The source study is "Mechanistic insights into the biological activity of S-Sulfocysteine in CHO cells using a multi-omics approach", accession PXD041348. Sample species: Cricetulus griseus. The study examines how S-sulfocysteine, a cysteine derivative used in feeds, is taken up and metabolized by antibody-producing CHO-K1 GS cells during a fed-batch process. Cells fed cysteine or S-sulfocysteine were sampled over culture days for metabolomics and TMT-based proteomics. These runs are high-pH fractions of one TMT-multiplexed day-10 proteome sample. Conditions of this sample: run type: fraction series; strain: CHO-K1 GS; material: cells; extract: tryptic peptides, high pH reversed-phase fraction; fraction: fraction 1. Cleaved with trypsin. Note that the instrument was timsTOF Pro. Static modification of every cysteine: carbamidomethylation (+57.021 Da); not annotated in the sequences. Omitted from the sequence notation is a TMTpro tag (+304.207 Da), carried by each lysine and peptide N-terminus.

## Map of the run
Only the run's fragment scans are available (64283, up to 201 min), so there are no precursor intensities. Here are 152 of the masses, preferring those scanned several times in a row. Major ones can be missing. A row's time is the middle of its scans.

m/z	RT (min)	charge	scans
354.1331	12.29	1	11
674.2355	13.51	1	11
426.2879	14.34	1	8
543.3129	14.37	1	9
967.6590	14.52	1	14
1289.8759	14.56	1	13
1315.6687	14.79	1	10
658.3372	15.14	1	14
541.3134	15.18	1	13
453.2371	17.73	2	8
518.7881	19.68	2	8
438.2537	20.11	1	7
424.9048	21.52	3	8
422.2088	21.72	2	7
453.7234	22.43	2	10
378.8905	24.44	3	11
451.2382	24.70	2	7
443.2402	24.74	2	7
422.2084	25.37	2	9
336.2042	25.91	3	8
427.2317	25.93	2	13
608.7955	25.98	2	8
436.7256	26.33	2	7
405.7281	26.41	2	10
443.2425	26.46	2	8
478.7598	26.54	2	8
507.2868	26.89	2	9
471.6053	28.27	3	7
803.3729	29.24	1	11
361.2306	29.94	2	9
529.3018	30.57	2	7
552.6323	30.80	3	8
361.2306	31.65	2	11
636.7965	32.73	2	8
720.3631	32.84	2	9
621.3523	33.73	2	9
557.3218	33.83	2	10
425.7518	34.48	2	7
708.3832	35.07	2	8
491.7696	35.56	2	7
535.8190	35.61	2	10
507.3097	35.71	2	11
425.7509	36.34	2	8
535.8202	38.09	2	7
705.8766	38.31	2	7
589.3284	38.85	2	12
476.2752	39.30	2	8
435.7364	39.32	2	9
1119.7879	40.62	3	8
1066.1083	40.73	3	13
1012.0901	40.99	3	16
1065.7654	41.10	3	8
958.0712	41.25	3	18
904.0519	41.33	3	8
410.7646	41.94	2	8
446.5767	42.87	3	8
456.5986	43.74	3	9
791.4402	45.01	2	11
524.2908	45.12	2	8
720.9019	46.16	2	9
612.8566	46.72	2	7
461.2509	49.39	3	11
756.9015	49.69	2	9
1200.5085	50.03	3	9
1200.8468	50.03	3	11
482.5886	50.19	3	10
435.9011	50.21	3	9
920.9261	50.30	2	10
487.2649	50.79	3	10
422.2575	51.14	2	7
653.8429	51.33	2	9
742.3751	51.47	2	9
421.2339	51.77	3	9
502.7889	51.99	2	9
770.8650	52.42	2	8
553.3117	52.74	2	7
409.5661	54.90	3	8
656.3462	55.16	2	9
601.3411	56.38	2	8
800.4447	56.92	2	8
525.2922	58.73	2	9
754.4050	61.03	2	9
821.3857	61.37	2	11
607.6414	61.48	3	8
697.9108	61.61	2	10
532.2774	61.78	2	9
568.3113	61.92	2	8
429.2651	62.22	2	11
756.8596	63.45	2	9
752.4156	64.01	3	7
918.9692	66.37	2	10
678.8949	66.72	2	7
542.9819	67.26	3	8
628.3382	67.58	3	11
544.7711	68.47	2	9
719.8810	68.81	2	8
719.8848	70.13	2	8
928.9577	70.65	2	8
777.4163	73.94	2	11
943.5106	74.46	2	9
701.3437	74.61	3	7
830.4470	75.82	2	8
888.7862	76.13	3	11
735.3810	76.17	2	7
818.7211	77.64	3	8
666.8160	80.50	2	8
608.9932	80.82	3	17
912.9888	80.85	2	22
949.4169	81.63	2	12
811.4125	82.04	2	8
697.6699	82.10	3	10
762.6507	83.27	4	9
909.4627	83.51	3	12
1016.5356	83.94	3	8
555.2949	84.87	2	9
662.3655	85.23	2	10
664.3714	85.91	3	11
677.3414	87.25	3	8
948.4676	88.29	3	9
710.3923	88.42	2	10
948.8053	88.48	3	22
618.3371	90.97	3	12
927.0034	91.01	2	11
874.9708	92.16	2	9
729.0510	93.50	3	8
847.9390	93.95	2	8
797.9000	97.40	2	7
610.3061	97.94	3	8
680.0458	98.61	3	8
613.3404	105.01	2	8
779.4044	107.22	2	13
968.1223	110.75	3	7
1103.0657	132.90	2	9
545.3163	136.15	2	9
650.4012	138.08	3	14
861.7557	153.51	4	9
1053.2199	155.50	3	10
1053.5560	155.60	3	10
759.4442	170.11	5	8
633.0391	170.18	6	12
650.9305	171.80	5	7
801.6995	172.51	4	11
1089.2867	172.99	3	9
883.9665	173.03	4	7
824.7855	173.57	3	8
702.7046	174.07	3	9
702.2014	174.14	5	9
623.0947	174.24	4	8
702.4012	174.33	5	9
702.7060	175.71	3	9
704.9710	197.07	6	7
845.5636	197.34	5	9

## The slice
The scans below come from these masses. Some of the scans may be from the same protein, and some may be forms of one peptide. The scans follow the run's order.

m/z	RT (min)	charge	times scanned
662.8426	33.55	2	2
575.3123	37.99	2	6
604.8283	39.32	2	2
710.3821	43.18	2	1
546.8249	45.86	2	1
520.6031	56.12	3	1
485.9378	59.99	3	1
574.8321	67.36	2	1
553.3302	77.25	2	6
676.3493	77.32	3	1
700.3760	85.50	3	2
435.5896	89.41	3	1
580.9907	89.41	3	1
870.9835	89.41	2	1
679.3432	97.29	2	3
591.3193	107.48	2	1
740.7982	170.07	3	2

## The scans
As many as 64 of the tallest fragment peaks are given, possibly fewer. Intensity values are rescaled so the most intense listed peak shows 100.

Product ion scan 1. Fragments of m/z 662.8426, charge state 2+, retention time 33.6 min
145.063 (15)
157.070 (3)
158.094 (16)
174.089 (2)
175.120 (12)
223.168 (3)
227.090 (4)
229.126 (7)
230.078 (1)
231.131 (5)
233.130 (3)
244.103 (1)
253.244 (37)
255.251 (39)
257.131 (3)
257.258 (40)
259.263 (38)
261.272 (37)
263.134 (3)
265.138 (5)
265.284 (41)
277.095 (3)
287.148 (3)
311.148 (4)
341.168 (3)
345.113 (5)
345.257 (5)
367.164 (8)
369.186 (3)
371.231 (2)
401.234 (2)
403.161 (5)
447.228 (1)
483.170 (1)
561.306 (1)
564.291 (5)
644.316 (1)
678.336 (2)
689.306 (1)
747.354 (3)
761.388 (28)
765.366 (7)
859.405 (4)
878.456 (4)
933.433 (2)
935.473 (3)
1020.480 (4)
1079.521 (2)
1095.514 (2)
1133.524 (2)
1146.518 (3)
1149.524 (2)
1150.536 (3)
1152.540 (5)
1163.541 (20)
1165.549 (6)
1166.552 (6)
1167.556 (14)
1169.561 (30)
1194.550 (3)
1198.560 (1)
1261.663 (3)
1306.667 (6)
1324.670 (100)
Marked peaks: 1324.670 (parent); 761.388 (y9); 158.094 (y1-NH3); 175.120 (y1); 229.126 (y2-NH3); 765.366 (b6); 564.291 (b3); 878.456 (b7); 747.354 (b6-H2O); 935.473 (b8); 933.433 (y11); 1079.521 (b10); 678.336 (b5); 447.228 (y5)
Proposed sequence: SGDGGSLGSGAR
Probability: 99%
Source protein: Protein CDV3 homolog isoform X5 (Cdv3, A0A9J7G167)

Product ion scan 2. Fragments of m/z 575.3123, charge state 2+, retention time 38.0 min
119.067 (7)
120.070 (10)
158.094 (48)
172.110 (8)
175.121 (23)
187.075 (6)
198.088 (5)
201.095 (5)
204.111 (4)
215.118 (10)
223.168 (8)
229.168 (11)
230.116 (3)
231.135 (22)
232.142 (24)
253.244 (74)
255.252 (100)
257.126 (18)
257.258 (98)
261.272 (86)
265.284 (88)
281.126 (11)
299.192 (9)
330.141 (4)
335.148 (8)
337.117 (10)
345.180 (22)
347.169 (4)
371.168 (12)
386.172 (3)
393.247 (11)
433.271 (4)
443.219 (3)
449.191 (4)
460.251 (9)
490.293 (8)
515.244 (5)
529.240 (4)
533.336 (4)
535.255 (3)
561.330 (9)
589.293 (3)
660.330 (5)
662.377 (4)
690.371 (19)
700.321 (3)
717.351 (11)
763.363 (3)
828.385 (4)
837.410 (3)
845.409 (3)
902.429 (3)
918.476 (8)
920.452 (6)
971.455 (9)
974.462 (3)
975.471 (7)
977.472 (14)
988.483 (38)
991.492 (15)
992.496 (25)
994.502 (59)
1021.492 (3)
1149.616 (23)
Marked peaks: 158.094 (y1-NH3); 232.142 (y2); 175.121 (y1); 1149.616 (parent); 690.371 (b4); 717.351 (y7); 561.330 (b3); 460.251 (y4); 490.293 (b2); 918.476 (b6); 660.330 (y6); 347.169 (y3); 662.377 (a4); 433.271 (b1); 330.141 (y3-NH3); 533.336 (a3); 700.321 (y7-NH3); 443.219 (y4-NH3); 589.293 (y5)
Proposed sequence: QGAEIDGR
Probability: 99%
Source protein: Nucleolin (Ncl, A0A8C2QPD9)

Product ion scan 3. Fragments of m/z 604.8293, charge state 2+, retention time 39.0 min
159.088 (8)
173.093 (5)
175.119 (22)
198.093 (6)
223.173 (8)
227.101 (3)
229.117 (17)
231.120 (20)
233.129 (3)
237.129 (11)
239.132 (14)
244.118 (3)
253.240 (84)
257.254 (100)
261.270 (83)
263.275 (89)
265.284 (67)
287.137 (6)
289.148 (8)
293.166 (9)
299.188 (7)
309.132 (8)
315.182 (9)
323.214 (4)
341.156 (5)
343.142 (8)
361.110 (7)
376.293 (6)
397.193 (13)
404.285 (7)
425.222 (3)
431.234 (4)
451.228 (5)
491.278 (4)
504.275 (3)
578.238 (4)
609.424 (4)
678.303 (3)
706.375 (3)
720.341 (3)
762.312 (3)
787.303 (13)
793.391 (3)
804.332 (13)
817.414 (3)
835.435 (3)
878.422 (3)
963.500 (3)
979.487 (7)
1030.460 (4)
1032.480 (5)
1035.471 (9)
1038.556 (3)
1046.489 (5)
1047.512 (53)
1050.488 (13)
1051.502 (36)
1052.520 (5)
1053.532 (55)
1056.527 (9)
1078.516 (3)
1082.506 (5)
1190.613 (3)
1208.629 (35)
Marked peaks: 175.119 (y1); 963.500 (b6); 817.414 (y7); 835.435 (b5)
Proposed sequence: SNELSQAR
Probability: 40%
Source protein: Ezrin (A0A8C2MVS7), if the peptide is right

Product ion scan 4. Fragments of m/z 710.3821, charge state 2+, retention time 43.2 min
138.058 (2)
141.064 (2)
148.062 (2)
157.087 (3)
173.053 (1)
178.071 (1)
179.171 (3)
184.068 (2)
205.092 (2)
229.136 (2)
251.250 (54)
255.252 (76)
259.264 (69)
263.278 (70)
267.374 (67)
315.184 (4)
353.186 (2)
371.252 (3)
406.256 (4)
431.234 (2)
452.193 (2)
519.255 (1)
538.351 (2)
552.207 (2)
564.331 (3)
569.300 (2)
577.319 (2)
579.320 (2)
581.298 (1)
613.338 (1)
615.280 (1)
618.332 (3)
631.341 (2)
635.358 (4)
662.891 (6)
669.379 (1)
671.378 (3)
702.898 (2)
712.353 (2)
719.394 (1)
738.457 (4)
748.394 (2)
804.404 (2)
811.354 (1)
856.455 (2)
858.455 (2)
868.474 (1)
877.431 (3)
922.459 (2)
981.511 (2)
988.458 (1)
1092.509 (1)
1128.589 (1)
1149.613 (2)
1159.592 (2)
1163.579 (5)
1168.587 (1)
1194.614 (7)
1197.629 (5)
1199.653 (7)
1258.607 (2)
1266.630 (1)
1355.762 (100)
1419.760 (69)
Marked peaks: none made
Proposed sequence: unidentified

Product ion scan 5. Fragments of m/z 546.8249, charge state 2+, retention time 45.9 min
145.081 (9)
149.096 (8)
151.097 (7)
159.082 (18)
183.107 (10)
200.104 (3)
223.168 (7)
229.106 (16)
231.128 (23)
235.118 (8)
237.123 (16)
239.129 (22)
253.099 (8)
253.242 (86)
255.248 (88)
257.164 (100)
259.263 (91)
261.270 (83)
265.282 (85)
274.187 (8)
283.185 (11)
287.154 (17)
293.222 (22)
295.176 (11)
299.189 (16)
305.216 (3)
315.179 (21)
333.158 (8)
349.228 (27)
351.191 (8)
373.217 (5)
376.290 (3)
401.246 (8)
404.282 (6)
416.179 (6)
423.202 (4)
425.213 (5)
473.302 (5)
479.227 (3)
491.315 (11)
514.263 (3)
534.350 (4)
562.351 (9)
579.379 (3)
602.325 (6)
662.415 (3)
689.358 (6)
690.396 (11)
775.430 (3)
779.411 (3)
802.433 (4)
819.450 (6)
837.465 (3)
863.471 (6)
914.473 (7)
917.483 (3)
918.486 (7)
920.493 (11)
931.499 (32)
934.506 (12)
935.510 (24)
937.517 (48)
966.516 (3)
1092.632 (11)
Marked peaks: 257.164 (y2-NH3); 1092.632 (parent); 491.315 (b2); 562.351 (b3); 274.187 (y2); 819.450 (b5); 404.282 (b1); 602.325 (y5); 689.358 (y6); 473.302 (b2-H2O); 802.433 (b5-NH3); 376.290 (a1); 305.216 (whole tag); 514.263 (y4-NH3)
Proposed sequence: VSAQEVR
Probability: 90%
Source protein: Ezrin (A0A8C2MVS7)

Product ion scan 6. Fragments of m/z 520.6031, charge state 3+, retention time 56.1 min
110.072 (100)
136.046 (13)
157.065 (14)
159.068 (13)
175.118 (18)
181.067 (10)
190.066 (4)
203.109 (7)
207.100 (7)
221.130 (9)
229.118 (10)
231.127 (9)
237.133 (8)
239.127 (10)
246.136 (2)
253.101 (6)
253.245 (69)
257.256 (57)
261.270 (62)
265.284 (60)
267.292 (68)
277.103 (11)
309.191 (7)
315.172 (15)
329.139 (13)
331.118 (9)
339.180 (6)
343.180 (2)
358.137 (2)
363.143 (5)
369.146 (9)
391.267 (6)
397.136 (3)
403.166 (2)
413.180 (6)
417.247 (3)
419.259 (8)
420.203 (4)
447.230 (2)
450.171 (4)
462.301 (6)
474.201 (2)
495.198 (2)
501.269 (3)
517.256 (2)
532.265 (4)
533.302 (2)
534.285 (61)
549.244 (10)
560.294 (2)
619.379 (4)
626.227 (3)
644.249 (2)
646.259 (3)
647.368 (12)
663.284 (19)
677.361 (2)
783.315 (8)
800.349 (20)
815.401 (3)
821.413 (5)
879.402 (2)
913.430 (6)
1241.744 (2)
Marked peaks: 110.072 (imm(H)); 534.285 (b2); 800.349 (y6); 663.284 (y5); 175.118 (y1); 647.368 (b3); 549.244 (y4); 783.315 (y6-NH3); 419.259 (b1); 913.430 (y7); 391.267 (a1); 619.379 (a3); 420.203 (y3); 646.259 (y5-NH3); 358.137 (int NEN); 517.256 (b2-NH3); 495.198 (int HNEN)
Proposed sequence: NDIIHNENMR
Probability: 99%
Source protein: Ezrin (A0A8C2MVS7)

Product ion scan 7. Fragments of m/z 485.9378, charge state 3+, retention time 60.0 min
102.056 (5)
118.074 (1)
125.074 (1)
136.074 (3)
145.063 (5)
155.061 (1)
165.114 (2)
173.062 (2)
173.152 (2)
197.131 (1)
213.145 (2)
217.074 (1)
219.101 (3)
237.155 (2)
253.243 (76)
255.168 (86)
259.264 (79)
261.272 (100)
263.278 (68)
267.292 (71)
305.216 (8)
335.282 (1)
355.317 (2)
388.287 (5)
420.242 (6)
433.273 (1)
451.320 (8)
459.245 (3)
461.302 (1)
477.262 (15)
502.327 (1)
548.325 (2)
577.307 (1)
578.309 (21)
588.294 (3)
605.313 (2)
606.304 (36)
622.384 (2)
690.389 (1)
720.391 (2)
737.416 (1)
Marked peaks: 606.304 (b3); 578.309 (a3); 477.262 (b2); 305.216 (whole tag); 451.320 (y1); 420.242 (b1); 102.056 (imm(E)); 588.294 (b3-H2O); 622.384 (y3); 720.391 (y4-NH3); 737.416 (y4)
Proposed sequence: DGEIDGNK
Probability: 90%
Source protein: Nucleolin (Ncl, A0A8C2QPD9)

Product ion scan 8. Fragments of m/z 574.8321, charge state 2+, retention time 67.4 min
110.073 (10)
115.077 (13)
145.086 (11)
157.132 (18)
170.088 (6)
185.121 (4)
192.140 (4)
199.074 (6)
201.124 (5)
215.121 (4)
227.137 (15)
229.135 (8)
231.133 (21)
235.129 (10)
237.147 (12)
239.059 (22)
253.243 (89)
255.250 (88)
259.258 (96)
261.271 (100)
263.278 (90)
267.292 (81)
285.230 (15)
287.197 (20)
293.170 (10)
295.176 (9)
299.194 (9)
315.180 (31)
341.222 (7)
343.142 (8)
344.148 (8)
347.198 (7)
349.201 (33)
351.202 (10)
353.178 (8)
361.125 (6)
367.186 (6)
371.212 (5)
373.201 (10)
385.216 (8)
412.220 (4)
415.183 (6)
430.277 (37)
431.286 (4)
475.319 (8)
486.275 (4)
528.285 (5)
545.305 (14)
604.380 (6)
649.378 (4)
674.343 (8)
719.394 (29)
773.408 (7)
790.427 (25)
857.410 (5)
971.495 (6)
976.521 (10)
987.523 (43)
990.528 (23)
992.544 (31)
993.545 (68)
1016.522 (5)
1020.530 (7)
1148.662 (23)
Marked peaks: 430.277 (y4); 719.394 (b4); 790.427 (b5); 1148.662 (parent); 545.305 (y5); 475.319 (b2); 674.343 (y6); 773.408 (y7); 528.285 (y5-NH3)
Proposed sequence: AVEDAIAR
Probability: 90%
Source protein: Zinc finger CCCH domain-containing protein 18 isoform X1 (Zc3h18, A0A9J7FTE6)

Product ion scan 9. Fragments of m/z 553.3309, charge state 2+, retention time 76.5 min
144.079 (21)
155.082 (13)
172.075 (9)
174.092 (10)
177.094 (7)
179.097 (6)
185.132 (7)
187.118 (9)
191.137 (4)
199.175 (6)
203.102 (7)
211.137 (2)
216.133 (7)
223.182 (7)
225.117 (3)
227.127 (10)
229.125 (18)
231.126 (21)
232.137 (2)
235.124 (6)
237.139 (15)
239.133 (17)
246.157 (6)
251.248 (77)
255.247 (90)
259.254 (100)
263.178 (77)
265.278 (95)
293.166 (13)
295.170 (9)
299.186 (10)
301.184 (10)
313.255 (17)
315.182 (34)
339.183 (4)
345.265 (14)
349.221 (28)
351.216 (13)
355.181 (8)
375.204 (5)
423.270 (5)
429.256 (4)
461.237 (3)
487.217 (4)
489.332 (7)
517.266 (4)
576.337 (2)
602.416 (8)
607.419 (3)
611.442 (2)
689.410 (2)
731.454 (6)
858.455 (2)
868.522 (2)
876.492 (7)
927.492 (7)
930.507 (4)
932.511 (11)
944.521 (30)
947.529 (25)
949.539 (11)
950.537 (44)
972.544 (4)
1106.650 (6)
Marked peaks: 229.125 (y2-NH3); 602.416 (b3); 489.332 (b2); 246.157 (y2); 731.454 (b4); 375.204 (y3); 487.217 (y4-NH3)
Proposed sequence: ALLEEAR
Probability: 85%
Source protein: Ezrin (A0A8C2MVS7)

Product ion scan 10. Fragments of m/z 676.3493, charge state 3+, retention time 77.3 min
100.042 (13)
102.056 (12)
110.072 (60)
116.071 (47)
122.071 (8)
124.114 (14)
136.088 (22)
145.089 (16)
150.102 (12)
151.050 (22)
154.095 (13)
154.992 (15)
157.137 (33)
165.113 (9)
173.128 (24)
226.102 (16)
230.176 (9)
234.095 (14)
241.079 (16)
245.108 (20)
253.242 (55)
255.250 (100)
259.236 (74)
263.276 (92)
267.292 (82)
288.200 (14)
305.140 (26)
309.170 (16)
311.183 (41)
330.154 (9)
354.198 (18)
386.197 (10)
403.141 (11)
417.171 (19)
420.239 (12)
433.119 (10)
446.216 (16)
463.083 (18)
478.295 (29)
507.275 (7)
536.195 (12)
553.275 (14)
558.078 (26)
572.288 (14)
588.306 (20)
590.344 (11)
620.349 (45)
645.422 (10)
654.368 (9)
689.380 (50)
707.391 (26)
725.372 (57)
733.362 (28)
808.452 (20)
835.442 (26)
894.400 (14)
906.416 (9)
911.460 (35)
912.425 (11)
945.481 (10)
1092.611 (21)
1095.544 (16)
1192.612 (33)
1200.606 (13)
Marked peaks: 110.072 (imm(H)); 725.372 (y6); 689.380 (b4-H2O); 620.349 (b3); 1192.612 (y11); 835.442 (b5); 707.391 (b4); 588.306 (y5); 1095.544 (y10); 894.400 (y8-NH3); 288.200 (y2); 420.239 (b1); 386.197 (y3-NH3); 507.275 (b2)
Proposed sequence: DSLSQPLAADHQGDLR
Probability: 99%
Source protein: Protein dopey-1 isoform X1 (Dop1a, A0A9J7FS37)

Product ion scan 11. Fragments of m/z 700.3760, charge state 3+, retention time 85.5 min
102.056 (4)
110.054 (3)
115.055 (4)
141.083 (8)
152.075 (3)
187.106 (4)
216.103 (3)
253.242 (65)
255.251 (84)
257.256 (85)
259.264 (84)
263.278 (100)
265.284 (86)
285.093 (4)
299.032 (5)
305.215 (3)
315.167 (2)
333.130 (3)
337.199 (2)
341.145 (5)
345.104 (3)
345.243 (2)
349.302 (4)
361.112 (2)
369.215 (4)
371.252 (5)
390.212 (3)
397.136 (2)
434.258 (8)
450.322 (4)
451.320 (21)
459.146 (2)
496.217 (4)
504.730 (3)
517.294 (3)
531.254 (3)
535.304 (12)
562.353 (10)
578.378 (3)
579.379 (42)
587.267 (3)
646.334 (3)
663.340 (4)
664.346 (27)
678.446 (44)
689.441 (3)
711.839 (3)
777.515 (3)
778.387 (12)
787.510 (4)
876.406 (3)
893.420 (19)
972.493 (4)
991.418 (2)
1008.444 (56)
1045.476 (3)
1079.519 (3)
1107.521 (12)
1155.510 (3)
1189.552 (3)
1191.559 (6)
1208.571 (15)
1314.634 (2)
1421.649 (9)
Marked peaks: 1008.444 (b6); 678.446 (y3); 579.379 (y2); 664.346 (b3); 451.320 (y1); 893.420 (b5); 1208.571 (b8); 1107.521 (b7); 535.304 (b2); 778.387 (b4); 562.353 (y2-NH3); 434.258 (b1); 102.056 (imm(E)); 305.215 (whole tag); 345.104 (int NDD); 646.334 (b3-H2O); 777.515 (y4); 517.294 (b2-H2O); 1079.519 (a7); 991.418 (b6-NH3); 315.167 (int VTN)
Proposed sequence: ETENDDVTNVVQK
Probability: 99%
Source protein: Importin-8 isoform X7 (Ipo8, A0A9J7GLU1)

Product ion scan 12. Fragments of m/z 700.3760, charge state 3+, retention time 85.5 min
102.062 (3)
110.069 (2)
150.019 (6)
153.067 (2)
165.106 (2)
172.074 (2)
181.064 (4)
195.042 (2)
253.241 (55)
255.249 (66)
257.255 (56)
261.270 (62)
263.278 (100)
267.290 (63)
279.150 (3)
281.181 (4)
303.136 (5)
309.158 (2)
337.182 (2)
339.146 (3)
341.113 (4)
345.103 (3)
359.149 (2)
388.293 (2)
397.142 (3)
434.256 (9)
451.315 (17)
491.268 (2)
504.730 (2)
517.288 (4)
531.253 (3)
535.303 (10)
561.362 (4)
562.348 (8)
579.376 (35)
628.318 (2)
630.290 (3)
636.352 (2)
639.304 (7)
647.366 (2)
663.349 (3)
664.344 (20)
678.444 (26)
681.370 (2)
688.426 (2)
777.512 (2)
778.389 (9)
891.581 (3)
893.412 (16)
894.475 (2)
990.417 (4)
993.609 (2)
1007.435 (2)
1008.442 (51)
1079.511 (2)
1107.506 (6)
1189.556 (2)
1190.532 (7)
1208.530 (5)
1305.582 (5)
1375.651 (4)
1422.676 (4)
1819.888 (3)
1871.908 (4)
Same precursor as scan 11 and at about the same time. The peaks in common include scan 11's b4, b5, b6, b7, y1, y2, y3 and y4.
Marked peaks: 1008.442 (b6); 579.376 (y2); 678.444 (y3); 664.344 (b3); 451.315 (y1); 893.412 (b5); 535.303 (b2); 434.256 (b1); 778.389 (b4); 562.348 (y2-NH3); 1107.506 (b7); 1305.582 (b9-NH3); 517.288 (b2-H2O); 561.362 (y2-H2O); 345.103 (int NDD); 777.512 (y4); 1079.511 (a7); 636.352 (a3)
Proposed sequence: ETENDDVTNVVQK
Probability: 99%
Source protein: Importin-8 isoform X7 (Ipo8, A0A9J7GLU1)

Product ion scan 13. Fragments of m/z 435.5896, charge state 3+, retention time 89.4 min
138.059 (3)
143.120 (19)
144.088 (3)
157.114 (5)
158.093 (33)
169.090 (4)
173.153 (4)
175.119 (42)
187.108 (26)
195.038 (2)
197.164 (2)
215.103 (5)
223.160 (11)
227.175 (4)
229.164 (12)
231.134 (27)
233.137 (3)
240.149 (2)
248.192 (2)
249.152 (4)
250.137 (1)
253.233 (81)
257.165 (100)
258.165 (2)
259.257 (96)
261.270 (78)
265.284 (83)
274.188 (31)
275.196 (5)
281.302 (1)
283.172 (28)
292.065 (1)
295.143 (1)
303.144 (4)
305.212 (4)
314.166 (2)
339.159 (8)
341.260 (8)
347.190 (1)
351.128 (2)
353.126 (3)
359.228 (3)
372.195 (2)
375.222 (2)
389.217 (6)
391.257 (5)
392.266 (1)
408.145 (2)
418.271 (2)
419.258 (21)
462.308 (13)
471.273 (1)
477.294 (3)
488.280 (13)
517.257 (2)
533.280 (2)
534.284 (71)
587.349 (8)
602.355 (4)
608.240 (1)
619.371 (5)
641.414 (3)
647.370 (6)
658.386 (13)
Marked peaks: 257.165 (y2-NH3); 534.284 (b2); 175.119 (y1); 158.093 (y1-NH3); 274.188 (y2); 419.258 (b1); 488.280 (y4); 658.386 (y6); 587.349 (y5); 647.370 (b3); 389.217 (y3); 619.371 (a3); 391.257 (a1); 305.212 (whole tag); 517.257 (b2-NH3)
Proposed sequence: NDLAVVDVR
Probability: 99%
Source protein: Nucleolin (Ncl, A0A8C2QPD9)

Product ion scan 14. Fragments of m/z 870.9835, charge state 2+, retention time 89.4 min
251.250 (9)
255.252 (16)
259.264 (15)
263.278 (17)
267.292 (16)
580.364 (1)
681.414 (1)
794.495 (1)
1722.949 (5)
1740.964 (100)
Marked peaks: 1740.964 (parent); 681.414 (y3); 580.364 (y2); 794.495 (y4)
Proposed sequence: DEGNNLLTEK
Probability: 90%
Source protein: SPARC (Sparc, A0A8C2MNY6)

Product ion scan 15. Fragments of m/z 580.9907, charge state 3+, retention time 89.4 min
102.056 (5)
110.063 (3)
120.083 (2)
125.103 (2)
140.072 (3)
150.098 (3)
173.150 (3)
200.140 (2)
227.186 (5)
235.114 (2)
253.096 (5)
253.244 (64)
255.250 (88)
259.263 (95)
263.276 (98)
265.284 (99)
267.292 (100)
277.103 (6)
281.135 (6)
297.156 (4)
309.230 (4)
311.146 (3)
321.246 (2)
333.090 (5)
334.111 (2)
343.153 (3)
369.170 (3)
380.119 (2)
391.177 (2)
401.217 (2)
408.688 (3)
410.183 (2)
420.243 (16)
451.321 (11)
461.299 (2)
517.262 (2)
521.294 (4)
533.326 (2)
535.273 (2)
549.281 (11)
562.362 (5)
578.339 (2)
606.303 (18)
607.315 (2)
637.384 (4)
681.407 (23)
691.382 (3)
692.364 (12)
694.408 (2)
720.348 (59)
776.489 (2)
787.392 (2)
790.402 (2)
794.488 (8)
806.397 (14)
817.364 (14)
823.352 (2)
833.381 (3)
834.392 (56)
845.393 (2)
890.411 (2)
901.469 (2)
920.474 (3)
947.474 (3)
Marked peaks: 720.348 (b4); 834.392 (b5); 681.407 (y3); 606.303 (b3); 420.243 (b1); 817.364 (b5-NH3); 806.397 (a5); 451.321 (y1); 549.281 (b2); 794.488 (y4); 562.362 (y2-H2O); 102.056 (imm(E)); 521.294 (a2); 947.474 (b6); 776.489 (y4-H2O)
Proposed sequence: DEGNNLLTEK
Probability: 99%
Source protein: SPARC (Sparc, A0A8C2MNY6)

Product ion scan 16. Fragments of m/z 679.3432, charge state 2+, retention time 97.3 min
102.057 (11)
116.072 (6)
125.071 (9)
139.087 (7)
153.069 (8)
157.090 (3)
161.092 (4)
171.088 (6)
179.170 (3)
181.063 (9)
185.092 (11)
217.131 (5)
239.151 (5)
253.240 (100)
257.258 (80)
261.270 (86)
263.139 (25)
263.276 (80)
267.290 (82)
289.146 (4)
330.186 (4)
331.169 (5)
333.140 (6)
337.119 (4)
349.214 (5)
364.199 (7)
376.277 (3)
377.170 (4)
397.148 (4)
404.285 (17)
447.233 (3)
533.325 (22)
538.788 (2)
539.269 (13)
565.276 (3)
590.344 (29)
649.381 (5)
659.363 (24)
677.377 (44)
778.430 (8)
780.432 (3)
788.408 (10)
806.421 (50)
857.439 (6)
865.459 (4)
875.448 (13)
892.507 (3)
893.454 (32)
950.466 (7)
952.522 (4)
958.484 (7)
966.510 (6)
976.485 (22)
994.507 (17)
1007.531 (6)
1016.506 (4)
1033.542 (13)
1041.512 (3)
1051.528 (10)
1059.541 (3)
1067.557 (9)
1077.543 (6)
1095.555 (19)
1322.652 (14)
Marked peaks: 806.421 (b5); 677.377 (b4); 893.454 (b6); 590.344 (b3); 263.139 (y2); 659.363 (b4-H2O); 533.325 (b2); 976.485 (b7-H2O); 1095.555 (b8); 404.285 (b1); 994.507 (b7); 875.448 (b6-H2O); 788.408 (b5-H2O); 1067.557 (a8); 778.430 (a5); 966.510 (a7); 1077.543 (b8-H2O); 649.381 (a4); 865.459 (a6)
Proposed sequence: VEGSESTTPF
Probability: 99%
Source protein: Nucleolin (Ncl, A0A8C2QPD9)

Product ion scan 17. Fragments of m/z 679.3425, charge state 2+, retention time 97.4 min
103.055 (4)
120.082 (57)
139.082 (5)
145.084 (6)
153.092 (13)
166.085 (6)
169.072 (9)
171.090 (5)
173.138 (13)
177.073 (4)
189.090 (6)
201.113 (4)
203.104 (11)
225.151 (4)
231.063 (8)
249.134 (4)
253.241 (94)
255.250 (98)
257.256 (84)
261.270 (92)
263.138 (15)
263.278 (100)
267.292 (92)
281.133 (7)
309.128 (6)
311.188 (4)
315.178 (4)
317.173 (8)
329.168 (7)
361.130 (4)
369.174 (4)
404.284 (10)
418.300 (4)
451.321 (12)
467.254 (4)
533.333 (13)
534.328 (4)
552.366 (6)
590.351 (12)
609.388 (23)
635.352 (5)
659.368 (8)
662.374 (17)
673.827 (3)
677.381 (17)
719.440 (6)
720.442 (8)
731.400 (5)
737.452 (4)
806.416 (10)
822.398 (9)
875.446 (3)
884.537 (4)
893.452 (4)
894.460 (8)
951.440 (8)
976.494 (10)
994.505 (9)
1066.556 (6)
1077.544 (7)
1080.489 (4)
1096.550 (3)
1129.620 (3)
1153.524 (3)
The same precursor as scan 16 and at about the same time. Recurring here: scan 16's b1, b2, b3, b4, b5, b6, b7 and y2.
Marked peaks: 120.082 (imm(F)); 677.381 (b4); 263.138 (y2); 533.333 (b2); 590.351 (b3); 806.416 (b5); 404.284 (b1); 976.494 (b7-H2O); 994.505 (b7); 659.368 (b4-H2O); 1077.544 (b8-H2O); 166.085 (y1); 893.452 (b6); 875.446 (b6-H2O)
Proposed sequence: VEGSESTTPF
Probability: 99%
Source protein: Nucleolin (Ncl, A0A8C2QPD9)

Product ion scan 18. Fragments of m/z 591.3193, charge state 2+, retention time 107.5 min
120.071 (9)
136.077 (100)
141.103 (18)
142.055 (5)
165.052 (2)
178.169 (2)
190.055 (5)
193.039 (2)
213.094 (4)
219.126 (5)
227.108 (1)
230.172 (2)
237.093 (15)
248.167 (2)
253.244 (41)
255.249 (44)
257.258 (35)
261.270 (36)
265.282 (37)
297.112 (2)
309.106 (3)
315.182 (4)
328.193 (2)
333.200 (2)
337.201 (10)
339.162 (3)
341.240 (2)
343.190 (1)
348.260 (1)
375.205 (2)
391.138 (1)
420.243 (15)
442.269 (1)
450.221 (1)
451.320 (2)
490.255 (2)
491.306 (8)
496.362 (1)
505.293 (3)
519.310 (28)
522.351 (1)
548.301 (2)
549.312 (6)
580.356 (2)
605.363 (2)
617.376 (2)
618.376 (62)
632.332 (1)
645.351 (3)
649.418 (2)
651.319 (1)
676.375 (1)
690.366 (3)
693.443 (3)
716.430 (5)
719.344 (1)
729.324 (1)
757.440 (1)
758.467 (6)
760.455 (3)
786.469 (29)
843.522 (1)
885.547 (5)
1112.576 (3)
Marked peaks: 136.077 (imm(Y)); 618.376 (b3); 786.469 (b5); 519.310 (b2); 420.243 (b1); 491.306 (a2); 885.547 (b6); 297.112 (y2)
Proposed sequence: DVVPAVYD
Probability: 90%
Source protein: 1-acyl-sn-glycerol-3-phosphate acyltransferase delta (Agpat4, G3HGQ9)

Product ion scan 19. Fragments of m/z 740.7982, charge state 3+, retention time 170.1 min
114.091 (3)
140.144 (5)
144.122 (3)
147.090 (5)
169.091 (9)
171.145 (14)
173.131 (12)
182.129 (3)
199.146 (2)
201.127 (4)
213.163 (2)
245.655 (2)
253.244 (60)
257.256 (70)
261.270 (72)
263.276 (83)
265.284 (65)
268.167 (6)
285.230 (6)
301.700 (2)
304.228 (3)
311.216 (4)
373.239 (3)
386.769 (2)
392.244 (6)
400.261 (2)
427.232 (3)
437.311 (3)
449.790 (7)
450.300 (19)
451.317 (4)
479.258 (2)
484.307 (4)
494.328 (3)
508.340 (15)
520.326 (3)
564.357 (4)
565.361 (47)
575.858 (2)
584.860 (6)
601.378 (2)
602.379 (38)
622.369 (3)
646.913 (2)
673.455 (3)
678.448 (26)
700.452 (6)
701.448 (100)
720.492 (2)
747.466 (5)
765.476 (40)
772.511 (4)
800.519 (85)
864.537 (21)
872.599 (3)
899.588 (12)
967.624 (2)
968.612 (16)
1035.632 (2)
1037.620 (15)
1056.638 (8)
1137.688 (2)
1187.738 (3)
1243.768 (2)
Marked peaks: none made
Proposed sequence: unknown

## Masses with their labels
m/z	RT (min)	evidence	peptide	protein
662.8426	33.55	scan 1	SGDGGSLGSGAR	Cdv3
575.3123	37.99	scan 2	QGAEIDGR	Ncl
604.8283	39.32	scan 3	SNELSQAR (only a guess)	Ezrin (A0A8C2MVS7), if the peptide is right
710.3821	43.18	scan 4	unknown	-
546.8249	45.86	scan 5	VSAQEVR	Ezrin (A0A8C2MVS7)
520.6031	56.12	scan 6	NDIIHNENMR	Ezrin (A0A8C2MVS7)
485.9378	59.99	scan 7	DGEIDGNK	Ncl
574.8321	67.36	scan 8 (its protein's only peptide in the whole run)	AVEDAIAR	Zc3h18 (rests on one peptide)
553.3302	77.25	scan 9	ALLEEAR	Ezrin (A0A8C2MVS7)
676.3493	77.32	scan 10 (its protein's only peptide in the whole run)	DSLSQPLAADHQGDLR	Dop1a (rests on one peptide)
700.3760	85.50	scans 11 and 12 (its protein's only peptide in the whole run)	ETENDDVTNVVQK	Ipo8 (rests on one peptide)
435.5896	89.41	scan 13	NDLAVVDVR	Ncl
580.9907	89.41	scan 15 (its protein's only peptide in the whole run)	DEGNNLLTEK	Sparc (rests on one peptide)
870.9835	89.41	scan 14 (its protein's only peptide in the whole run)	DEGNNLLTEK	Sparc (rests on one peptide)
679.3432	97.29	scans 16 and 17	VEGSESTTPF	Ncl
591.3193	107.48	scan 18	DVVPAVYD	Agpat4
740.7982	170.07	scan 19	unknown	-

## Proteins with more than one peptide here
- Scans 2, 7, 13, 16 and 17: 4 peptides of Nucleolin (Ncl, A0A8C2QPD9). These scans cover residues 300-309, 336-344, 452-459 and 633-640 of its 715 residues.
- Scans 5, 6 and 9: 3 peptides of Ezrin (A0A8C2MVS7). These scans cover residues 70-76, 434-440 and 555-564 of its 591 residues. Scan 3 may belong here too.